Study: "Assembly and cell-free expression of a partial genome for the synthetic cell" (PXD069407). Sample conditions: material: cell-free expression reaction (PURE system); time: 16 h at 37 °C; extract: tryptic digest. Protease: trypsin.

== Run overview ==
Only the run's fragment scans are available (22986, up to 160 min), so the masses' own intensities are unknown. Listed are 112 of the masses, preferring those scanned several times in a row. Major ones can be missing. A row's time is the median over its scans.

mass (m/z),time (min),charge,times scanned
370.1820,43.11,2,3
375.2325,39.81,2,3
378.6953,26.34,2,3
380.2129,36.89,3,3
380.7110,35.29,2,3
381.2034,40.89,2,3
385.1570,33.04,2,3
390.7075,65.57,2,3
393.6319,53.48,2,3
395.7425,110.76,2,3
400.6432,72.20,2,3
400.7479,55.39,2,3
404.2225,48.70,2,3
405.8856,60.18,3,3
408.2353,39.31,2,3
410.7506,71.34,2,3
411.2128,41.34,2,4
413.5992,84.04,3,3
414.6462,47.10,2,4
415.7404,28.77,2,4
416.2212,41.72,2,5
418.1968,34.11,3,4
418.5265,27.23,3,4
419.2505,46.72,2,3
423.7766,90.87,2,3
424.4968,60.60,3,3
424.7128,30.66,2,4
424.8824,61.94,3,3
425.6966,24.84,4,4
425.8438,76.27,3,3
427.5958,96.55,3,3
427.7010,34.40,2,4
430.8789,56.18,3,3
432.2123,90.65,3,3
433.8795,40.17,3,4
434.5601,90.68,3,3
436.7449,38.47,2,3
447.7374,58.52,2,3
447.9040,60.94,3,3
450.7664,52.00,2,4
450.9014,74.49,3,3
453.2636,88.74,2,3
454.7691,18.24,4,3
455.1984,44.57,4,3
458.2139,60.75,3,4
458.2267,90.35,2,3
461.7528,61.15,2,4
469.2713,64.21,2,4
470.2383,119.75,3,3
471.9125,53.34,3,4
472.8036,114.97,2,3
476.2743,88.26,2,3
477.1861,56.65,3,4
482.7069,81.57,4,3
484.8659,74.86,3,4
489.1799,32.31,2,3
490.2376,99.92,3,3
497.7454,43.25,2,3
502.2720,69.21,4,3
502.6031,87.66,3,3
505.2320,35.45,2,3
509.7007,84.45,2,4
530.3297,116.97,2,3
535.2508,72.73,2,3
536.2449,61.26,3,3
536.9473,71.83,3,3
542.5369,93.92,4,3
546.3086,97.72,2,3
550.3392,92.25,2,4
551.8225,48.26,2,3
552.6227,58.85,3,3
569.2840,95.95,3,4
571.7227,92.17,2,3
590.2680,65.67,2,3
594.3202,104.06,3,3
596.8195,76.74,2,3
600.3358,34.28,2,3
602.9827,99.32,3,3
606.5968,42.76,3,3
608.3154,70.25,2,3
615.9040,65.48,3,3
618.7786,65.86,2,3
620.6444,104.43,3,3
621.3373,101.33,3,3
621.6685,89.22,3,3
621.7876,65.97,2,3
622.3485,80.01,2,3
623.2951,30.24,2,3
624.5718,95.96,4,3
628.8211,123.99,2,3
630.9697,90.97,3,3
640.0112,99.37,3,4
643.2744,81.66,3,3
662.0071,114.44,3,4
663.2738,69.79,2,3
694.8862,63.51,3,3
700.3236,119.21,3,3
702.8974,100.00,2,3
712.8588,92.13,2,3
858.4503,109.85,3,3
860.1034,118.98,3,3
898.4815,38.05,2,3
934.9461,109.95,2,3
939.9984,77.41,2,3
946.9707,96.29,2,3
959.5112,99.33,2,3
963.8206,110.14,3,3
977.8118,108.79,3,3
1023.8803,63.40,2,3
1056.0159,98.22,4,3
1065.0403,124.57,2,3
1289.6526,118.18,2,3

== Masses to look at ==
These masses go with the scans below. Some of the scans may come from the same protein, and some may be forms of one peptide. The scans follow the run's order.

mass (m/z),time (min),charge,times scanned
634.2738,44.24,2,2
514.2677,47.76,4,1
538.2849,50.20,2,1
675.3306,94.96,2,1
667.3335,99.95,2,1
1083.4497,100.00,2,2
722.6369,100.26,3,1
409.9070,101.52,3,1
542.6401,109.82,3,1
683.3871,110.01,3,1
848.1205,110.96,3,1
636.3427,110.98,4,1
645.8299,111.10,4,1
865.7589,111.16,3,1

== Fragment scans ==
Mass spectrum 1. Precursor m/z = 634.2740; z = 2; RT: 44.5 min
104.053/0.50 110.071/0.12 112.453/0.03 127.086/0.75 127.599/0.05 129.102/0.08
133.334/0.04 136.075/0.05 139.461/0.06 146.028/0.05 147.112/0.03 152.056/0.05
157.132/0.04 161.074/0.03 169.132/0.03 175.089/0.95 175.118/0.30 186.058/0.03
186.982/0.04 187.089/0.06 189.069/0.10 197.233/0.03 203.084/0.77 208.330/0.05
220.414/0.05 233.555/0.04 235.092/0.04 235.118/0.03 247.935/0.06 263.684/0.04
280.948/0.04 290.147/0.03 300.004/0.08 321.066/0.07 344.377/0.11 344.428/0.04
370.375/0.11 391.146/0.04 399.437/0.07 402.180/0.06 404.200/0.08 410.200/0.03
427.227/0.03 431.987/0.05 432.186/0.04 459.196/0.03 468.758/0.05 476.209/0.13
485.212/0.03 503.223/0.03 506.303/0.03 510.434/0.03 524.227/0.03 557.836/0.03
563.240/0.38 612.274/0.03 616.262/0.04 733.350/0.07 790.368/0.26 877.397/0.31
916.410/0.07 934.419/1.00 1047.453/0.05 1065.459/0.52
Possible peptides: {"AMMGSGVASGEDR": 0.99}
Peak annotations: imm M 104.05, internal-MG-CO 161.07, a2+ 175.09, y1+ 175.12, internal-MG 189.07, b2+ 203.08, y2+ 290.15, b4+ 391.15, y10-NH3++ 459.20, y4+ 476.21, y11-H2O++ 524.23, y5+ 563.24, b7-H2O+ 616.26, y7+ 733.35, y8+ 790.37, y9+ 877.40, y10-H2O+ 916.41, y10+ 934.42, y11-H2O+ 1047.45, y11+ 1065.46

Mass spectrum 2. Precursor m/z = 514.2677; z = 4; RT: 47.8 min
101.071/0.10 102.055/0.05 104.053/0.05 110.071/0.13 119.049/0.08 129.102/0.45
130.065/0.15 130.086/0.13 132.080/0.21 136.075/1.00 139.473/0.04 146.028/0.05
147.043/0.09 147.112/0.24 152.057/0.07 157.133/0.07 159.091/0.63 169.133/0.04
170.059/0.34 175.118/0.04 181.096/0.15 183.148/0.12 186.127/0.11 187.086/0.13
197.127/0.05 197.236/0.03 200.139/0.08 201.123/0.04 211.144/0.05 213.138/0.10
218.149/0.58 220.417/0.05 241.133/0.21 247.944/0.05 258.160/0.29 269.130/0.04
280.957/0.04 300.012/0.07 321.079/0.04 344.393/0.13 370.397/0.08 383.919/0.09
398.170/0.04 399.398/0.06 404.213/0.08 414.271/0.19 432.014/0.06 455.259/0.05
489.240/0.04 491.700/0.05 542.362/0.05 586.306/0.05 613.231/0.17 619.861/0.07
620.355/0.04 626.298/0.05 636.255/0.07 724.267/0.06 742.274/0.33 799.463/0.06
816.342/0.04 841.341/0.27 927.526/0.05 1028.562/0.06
Possible peptides: {"YQQHGMAPLTQEQKPVAK": 0.90}
Peak annotations: imm Q 101.07, imm E 102.06, imm M 104.05, imm H 110.07, y1-H2O+ 129.10, y1-NH3+ 130.09, imm Y 136.08, y1+ 147.11, y2-H2O+ 200.14, y2-NH3+ 201.12, y2+ 218.15, y4+ 414.27, y8-H2O++ 455.26, y5+ 542.36, y11++ 619.86, y7+ 799.46, b7+ 816.34, y8+ 927.53, y9+ 1028.56

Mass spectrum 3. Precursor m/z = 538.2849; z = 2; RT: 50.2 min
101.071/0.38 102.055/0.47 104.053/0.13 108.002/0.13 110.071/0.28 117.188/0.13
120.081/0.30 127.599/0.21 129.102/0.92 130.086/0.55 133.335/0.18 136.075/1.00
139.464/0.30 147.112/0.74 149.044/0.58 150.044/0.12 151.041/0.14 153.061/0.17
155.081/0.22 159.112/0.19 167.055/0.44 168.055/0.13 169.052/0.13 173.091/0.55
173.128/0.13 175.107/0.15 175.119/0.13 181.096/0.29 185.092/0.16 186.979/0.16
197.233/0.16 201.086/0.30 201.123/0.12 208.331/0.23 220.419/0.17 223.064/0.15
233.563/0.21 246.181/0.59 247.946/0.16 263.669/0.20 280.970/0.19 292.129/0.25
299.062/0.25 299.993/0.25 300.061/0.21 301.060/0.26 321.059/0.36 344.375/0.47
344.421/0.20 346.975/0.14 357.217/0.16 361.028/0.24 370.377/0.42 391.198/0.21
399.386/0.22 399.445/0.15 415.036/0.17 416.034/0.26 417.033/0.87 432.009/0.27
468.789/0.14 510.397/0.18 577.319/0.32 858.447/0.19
Possible peptides: {"AEQGITELSK": 0.45}
Peak annotations: imm Q 101.07, imm E 102.06, y1-H2O+ 129.10, y1-NH3+ 130.09, y1+ 147.11, a2+ 173.09, b2+ 201.09, y5+ 577.32, y8-NH3+ 858.45

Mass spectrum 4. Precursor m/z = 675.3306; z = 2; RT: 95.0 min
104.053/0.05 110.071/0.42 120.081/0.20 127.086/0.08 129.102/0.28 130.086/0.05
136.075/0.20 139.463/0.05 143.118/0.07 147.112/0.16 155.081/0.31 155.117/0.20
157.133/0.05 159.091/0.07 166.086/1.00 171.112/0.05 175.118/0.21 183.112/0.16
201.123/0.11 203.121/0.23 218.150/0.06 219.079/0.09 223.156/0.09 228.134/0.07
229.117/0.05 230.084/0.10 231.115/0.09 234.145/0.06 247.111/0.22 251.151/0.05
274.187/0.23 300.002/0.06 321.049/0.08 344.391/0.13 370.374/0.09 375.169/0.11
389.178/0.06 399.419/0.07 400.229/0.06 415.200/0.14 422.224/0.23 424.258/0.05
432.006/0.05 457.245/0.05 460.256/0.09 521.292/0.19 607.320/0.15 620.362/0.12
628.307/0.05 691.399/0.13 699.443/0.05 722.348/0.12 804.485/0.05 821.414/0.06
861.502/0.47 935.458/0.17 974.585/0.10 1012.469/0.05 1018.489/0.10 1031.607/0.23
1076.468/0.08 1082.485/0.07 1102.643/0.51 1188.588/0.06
Possible peptides: {"PGLM(+15.99)NVDFADVR": 0.99}
Peak annotations: imm M 104.05, imm F 120.08, a2+ 127.09, b2+ 155.08, y1+ 175.12, y2+ 274.19, internal-LM(+15.99)N 375.17, b4+ 415.20, y4+ 460.26, y5+ 607.32, b6+ 628.31, y6+ 722.35, y7+ 821.41, y8+ 935.46, b10-CH4SO+ 1012.47, y9-CH4SO+ 1018.49, b10+ 1076.47, y9+ 1082.49

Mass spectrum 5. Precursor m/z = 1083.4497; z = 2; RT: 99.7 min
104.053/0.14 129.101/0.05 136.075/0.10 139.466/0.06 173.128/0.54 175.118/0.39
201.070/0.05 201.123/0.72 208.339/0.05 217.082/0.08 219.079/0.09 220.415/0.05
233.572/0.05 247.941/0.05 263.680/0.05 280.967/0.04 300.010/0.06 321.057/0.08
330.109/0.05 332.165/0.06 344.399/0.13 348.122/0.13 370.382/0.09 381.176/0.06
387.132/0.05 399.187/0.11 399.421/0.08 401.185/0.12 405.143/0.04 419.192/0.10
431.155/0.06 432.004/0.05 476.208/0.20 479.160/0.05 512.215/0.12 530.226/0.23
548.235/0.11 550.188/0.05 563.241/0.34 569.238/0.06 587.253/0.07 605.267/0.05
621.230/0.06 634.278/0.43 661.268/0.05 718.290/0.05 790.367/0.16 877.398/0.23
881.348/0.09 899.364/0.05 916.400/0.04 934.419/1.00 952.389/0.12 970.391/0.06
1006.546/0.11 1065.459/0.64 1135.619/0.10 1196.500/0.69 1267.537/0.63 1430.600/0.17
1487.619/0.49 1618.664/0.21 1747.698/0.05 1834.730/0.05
Relative to scan 1, this peptide measures about 898.35 Da heavier. Recurring here: scan 1's y1+, y4+, y5+, y8+, y9+, y10+ and y11+.
Possible peptides: {"TVMSEMGYAMMGSGVASGEDR": 0.99}
Peak annotations: imm M 104.05, imm Y 136.08, a2+ 173.13, y1+ 175.12, internal-MS-H2O 201.07, b2+ 201.12, internal-SE 217.08, internal-MS 219.08, internal-MSE-H2O 330.11, b3+ 332.17, internal-MSE 348.12, b4-H2O+ 401.19, internal-SEMG 405.14, b4+ 419.19, y4+ 476.21, internal-MSEM 479.16, b5-H2O+ 530.23, b5+ 548.24, y5+ 563.24, y6+ 634.28, b6-H2O+ 661.27, b7-H2O+ 718.29, y8+ 790.37, y9+ 877.40, b8-H2O+ 881.35, b8+ 899.36, y10-H2O+ 916.40, y10+ 934.42, b9-H2O+ 952.39, b9+ 970.39, y11+ 1065.46, y12+ 1196.50, y13+ 1267.54, y14+ 1430.60, y15+ 1487.62, y16+ 1618.66, b18+ 1747.70, y18+ 1834.73

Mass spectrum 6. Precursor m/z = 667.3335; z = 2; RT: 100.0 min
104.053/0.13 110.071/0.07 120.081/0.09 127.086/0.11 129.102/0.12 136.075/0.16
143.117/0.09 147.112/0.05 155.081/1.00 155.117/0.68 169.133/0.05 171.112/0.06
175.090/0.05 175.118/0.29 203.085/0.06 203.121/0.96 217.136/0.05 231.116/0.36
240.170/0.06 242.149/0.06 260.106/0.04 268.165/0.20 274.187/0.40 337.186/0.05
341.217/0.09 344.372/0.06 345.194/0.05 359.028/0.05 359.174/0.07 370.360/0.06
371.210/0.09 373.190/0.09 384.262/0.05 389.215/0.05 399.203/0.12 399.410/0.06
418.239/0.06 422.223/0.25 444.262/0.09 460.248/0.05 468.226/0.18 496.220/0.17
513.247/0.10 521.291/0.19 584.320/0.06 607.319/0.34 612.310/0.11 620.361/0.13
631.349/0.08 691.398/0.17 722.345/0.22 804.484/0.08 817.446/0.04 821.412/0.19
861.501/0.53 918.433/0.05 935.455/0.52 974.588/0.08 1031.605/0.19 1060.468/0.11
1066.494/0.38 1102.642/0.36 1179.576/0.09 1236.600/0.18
Compared with scan 4, this peptide measures about 15.99 Da lighter. Shared peaks include scan 4's b2+, y1+, y2+, y4+, y5+, y6+, y7+ and y8+. Moved by the same mass: that scan's b4+ to 399.20, b6+ to 612.31, b10+ to 1060.47, y9+ to 1066.49.
Possible peptides: {"PGLMNVDFADVR": 0.99}
Peak annotations: imm M 104.05, imm F 120.08, a2+ 127.09, internal-GL-CO 143.12, b2+ 155.08, internal-GL 171.11, y1+ 175.12, a3+ 240.17, b3+ 268.17, y2+ 274.19, internal-LMN 359.17, a4+ 371.21, y3+ 389.22, b4+ 399.20, y4+ 460.25, y8++ 468.23, b5-NH3+ 496.22, b5+ 513.25, a6+ 584.32, y5+ 607.32, b6+ 612.31, y6+ 722.35, y7+ 821.41, y8-NH3+ 918.43, y8+ 935.46, b10+ 1060.47, y9+ 1066.49, y10+ 1179.58, y11+ 1236.60

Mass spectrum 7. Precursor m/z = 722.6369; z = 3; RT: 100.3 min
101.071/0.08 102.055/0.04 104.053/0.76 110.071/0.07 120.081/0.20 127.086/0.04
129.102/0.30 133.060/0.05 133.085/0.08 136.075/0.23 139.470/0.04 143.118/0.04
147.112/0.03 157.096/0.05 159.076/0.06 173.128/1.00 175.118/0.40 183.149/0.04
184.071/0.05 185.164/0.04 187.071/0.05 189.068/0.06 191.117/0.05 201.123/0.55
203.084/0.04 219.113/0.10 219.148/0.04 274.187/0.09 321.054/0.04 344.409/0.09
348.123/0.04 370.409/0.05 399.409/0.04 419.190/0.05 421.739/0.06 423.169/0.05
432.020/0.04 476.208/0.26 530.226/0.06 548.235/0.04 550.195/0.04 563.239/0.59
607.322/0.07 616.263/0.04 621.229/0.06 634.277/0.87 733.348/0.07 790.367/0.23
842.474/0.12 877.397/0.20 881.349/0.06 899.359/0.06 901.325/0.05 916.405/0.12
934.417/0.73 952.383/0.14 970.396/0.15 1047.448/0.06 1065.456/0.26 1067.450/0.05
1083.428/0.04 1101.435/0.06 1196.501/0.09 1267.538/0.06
The same neutral mass as scan 5, at another charge. Shared peaks include that scan's y5+, y6+, y8+, y9+, y10+, y11+, y12+ and y13+.
Possible peptides: {"TVMSEMGYAMMGSGVASGEDR": 0.99}
Peak annotations: imm E 102.06, imm M 104.05, internal-GV-CO 129.10, imm Y 136.08, internal-GV 157.10, internal-AS 159.08, a2+ 173.13, y1+ 175.12, internal-GE 187.07, internal-MG 189.07, b2+ 201.12, internal-AM 203.08, internal-MSE 348.12, b4+ 419.19, internal-MGYA 423.17, y4+ 476.21, b5-H2O+ 530.23, b5+ 548.24, y5+ 563.24, y6-H2O+ 616.26, y6+ 634.28, y7+ 733.35, y8+ 790.37, y9+ 877.40, b8-H2O+ 881.35, b8+ 899.36, y10-H2O+ 916.41, y10+ 934.42, b9-H2O+ 952.38, b9+ 970.40, y11-H2O+ 1047.45, y11+ 1065.46, b10-H2O+ 1083.43, b10+ 1101.44, y12+ 1196.50, y13+ 1267.54

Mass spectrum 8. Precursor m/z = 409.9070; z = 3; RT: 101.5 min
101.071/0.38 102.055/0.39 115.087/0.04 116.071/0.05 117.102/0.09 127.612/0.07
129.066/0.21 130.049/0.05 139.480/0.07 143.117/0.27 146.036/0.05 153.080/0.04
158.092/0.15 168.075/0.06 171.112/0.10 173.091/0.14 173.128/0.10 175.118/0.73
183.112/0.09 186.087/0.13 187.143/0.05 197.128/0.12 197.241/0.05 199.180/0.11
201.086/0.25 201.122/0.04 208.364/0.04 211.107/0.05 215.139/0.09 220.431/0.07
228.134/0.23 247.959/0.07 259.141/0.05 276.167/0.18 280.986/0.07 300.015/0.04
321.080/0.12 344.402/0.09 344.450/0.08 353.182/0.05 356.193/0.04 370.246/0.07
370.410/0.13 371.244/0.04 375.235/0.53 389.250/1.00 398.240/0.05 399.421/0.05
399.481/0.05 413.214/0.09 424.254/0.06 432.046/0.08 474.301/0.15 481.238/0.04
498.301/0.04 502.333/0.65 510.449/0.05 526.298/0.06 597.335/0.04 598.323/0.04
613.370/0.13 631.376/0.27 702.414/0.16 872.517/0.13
Possible peptides: {"GAVQGIAELITR": 0.99}
Peak annotations: a2+ 101.07, imm E 102.06, b2+ 129.07, internal-AV-CO 143.12, y1-NH3+ 158.09, internal-AV 171.11, internal-AE-CO 173.09, y1+ 175.12, internal-QG 186.09, internal-IT-CO 187.14, internal-IT-H2O 197.13, internal-AE 201.09, internal-IT 215.14, b3+ 228.13, y2-NH3+ 259.14, y2+ 276.17, b4+ 356.19, y3-H2O+ 371.24, y3+ 389.25, internal-VQGI 398.24, b5+ 413.21, a6+ 498.30, y4+ 502.33, b6+ 526.30, b7+ 597.34, y5-H2O+ 613.37, y5+ 631.38, y6+ 702.41, y8+ 872.52

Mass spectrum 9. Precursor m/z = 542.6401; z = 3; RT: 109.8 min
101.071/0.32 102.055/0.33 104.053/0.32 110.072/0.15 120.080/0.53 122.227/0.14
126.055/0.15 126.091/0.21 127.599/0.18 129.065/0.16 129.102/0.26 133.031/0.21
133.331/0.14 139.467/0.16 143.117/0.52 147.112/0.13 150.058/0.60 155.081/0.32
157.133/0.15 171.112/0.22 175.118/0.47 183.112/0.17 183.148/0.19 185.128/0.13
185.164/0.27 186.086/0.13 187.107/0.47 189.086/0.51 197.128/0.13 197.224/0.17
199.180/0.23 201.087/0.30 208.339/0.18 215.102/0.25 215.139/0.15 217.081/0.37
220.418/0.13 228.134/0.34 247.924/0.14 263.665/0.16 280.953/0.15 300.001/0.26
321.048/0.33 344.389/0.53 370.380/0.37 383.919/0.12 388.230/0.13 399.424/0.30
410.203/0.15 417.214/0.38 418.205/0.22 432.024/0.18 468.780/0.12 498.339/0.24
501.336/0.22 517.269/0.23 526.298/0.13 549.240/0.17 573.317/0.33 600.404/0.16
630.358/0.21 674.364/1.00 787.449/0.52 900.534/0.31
Compared with scan 8, this peptide measures about 398.20 Da heavier. The peaks in common include scan 8's b2+, b3+ and b6+. Moved by the same mass: that scan's y1+ to 573.32 (y5+ here), y2+ to 674.36 (y6+ here), y3+ to 787.45 (y7+ here), y4+ to 900.53 (y8+ here).
Possible peptides: {"GAVQGIAELITRPGLM": 0.99}
Peak annotations: a2+ 101.07, imm E 102.06, imm M 104.05, b2+ 129.07, y1+ 150.06, b3+ 228.13, y4+ 417.21, b6+ 526.30, y5+ 573.32, y6+ 674.36, y7+ 787.45, y8+ 900.53

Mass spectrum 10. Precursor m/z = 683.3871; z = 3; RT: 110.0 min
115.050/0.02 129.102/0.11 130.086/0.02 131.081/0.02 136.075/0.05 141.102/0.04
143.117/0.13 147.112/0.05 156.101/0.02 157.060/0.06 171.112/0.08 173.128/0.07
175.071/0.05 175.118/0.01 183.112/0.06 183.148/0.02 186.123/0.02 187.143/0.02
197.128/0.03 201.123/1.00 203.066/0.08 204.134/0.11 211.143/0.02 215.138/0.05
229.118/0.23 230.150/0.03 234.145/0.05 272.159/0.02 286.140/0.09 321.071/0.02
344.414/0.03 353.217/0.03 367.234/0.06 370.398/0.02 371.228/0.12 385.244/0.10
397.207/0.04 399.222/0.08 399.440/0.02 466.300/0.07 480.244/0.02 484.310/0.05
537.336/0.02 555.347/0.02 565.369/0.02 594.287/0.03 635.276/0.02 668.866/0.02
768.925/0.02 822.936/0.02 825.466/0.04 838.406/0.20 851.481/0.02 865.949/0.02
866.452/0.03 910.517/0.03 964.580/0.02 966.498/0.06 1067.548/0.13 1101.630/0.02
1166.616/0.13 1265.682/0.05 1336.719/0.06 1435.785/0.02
Possible peptides: {"DLGILTVAVVTKPFNFEGK": 0.99}
Peak annotations: y1-H2O+ 129.10, y1-NH3+ 130.09, internal-LG-CO 143.12, y1+ 147.11, internal-LG 171.11, y2-H2O+ 186.12, internal-LT-CO 187.14, internal-LT-H2O 197.13, a2+ 201.12, y2+ 204.13, internal-LT 215.14, b2+ 229.12, internal-TK 230.15, internal-TVA 272.16, b3+ 286.14, a4+ 371.23, internal-GILT 385.24, b4+ 399.22, y4+ 480.24, y5+ 594.29, internal-PFNFE 635.28, y12++ 668.87, y14++ 768.93, y15++ 825.47, y7+ 838.41, y17++ 910.52, y8+ 966.50, y9+ 1067.55, y10+ 1166.62, y11+ 1265.68, y12+ 1336.72, y13+ 1435.79

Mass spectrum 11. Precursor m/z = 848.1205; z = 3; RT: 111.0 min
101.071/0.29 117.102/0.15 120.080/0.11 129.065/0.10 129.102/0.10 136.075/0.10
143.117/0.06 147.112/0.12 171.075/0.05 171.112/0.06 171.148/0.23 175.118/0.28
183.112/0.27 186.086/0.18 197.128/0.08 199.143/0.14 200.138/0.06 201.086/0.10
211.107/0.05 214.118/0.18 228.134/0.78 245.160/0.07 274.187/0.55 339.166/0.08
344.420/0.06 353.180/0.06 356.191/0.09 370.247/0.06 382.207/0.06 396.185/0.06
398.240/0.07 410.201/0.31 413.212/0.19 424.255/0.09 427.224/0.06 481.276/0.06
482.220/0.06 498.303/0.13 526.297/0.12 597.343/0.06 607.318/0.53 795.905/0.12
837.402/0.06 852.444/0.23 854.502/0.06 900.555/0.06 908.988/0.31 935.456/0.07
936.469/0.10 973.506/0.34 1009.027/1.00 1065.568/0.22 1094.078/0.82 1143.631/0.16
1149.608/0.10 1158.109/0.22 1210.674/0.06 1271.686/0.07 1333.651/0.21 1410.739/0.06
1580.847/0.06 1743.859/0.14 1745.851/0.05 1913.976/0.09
Relative to scan 9, this peptide measures about 916.44 Da heavier. The peaks in common include scan 9's b2+, b3+ and b6+. Shifted by that mass: that scan's y4+ to 1333.65 (y12+ here).
Possible peptides: {"GAVQGIAELITRPGLMNVDFADVR": 0.99}
Peak annotations: a2+ 101.07, imm F 120.08, b2+ 129.07, internal-AV-CO 143.12, internal-AV 171.11, y1+ 175.12, internal-QG 186.09, a3+ 200.14, internal-AE 201.09, internal-NV 214.12, b3+ 228.13, y2+ 274.19, b4-NH3+ 339.17, b4+ 356.19, b5-NH3+ 396.19, internal-VQGI 398.24, b5+ 413.21, a6+ 498.30, b6+ 526.30, y5+ 607.32, y14++ 795.91, y15++ 852.44, y16++ 908.99, y8+ 935.46, y17++ 973.51, y18++ 1009.03, y19++ 1065.57, y20++ 1094.08, y21++ 1158.11, y12+ 1333.65

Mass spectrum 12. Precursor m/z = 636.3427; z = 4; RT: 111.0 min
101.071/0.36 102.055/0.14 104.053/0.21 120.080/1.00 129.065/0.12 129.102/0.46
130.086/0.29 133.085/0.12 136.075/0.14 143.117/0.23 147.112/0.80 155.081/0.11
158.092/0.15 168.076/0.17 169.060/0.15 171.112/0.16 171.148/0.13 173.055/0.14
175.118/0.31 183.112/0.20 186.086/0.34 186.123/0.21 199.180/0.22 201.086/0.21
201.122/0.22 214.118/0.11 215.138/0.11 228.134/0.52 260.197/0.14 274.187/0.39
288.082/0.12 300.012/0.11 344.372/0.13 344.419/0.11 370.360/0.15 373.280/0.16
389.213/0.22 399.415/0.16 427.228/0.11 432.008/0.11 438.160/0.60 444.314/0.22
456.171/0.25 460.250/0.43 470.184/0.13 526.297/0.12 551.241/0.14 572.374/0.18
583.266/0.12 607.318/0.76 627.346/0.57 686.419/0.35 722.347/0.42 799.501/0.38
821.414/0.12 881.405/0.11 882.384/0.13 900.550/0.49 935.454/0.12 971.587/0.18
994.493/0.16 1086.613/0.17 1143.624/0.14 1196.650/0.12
The same neutral mass as scan 11, in a different charge state and at about the same time. The peaks in common include that scan's b2+, b3+, b6+, y1+, y2+, y5+ and y8+.
Possible peptides: {"GAVQGIAELITRPGLMNVDFADVR": 0.90}
Peak annotations: a2+ 101.07, imm E 102.06, imm M 104.05, imm F 120.08, b2+ 129.07, y1-NH3+ 158.09, y1+ 175.12, b3+ 228.13, y2+ 274.19, y3+ 389.21, y4+ 460.25, b6+ 526.30, y5+ 607.32, y6+ 722.35, y7+ 821.41, y8+ 935.45

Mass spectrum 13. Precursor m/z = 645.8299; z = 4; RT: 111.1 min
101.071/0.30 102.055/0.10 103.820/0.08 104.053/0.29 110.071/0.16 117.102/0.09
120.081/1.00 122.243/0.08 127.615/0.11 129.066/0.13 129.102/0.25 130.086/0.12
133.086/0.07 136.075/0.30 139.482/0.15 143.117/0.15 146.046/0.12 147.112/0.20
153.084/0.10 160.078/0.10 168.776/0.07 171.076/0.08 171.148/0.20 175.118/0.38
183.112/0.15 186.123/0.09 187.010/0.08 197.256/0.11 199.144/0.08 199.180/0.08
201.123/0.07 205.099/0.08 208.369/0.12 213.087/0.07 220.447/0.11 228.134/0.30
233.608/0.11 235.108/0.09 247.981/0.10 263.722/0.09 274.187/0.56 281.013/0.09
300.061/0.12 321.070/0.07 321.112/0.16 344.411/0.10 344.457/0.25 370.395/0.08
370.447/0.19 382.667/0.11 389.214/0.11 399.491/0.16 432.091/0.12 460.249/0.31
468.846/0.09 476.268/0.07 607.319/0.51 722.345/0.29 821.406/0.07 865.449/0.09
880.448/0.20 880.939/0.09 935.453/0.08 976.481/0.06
Possible peptides: {"GAVQGIAELITRPGLMNVDFADVR and a calcium ion in place of two protons (+37.947 Da), position not fixed by the fragments": 0.40}
Peak annotations: a2+ 101.07, imm M 104.05, imm F 120.08, b2+ 129.07, y1+ 175.12, b3+ 228.13, y2+ 274.19, y3+ 389.21, y4+ 460.25, y5+ 607.32, y6+ 722.35, y7+ 821.41, b17++ 880.45, y8+ 935.45

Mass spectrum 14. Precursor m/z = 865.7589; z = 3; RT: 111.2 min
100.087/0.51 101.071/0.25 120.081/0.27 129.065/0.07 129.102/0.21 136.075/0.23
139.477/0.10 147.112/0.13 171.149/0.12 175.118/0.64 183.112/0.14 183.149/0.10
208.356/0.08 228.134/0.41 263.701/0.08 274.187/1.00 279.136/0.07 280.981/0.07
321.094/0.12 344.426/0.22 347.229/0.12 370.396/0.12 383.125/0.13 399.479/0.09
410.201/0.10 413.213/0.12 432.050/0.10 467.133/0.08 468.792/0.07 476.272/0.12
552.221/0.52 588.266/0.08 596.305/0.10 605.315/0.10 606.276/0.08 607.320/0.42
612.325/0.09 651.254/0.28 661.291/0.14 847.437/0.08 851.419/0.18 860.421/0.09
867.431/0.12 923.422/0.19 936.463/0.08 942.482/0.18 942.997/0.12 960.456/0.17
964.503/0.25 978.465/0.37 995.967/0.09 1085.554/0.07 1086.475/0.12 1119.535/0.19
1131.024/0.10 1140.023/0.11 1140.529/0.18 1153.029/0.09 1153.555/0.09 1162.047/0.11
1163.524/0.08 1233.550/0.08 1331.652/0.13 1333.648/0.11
Possible peptides: {"GAVQGIAELITRPGLMNVDFADVR and an iron(III) ion in place of three protons (+52.911 Da), position not fixed by the fragments": 0.40}
Peak annotations: a2+ 101.07, imm F 120.08, b2+ 129.07, y1+ 175.12, b3+ 228.13, y2+ 274.19, b5+ 413.21, y5+ 607.32, b22-NH3++ 1153.03, y12+ 1333.65

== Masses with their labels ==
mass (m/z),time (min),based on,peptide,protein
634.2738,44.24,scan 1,AMMGSGVASGEDR,ftsZ
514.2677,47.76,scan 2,YQQHGMAPLTQEQKPVAK,ftsZ
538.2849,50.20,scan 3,AEQGITELSK (only a guess),"ftsZ, if the peptide is right"
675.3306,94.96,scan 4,PGLM(+15.99)NVDFADVR,ftsZ
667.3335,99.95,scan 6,PGLMNVDFADVR,ftsZ
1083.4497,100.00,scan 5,TVMSEMGYAMMGSGVASGEDR,ftsZ
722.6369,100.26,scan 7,TVMSEMGYAMMGSGVASGEDR,ftsZ
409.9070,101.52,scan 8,GAVQGIAELITR,ftsZ
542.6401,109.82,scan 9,GAVQGIAELITRPGLM,ftsZ
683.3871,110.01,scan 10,DLGILTVAVVTKPFNFEGK,ftsZ
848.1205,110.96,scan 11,GAVQGIAELITRPGLMNVDFADVR,ftsZ
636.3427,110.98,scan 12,GAVQGIAELITRPGLMNVDFADVR,ftsZ
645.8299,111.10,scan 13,GAVQGIAELITRPGLMNVDFADVR with a calcium ion in place of two protons (+37.947 Da); the site is not settled (only a guess),"ftsZ, if the peptide is right"
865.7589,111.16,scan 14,"GAVQGIAELITRPGLMNVDFADVR and an iron(III) ion in place of three protons (+52.911 Da), position not fixed by the fragments (only a guess)","ftsZ, if the peptide is right"

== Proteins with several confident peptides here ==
- Scans 1, 2, 4, 5, 6, 7, 8, 9, 10, 11 and 12: 8 peptides of Cell division protein FtsZ (ftsZ, P0A9A8, Escherichia coli). These scans cover residues 122-140, 191-235 and 339-356 of its 383 residues. Scans 3, 13 and 14 may belong here too.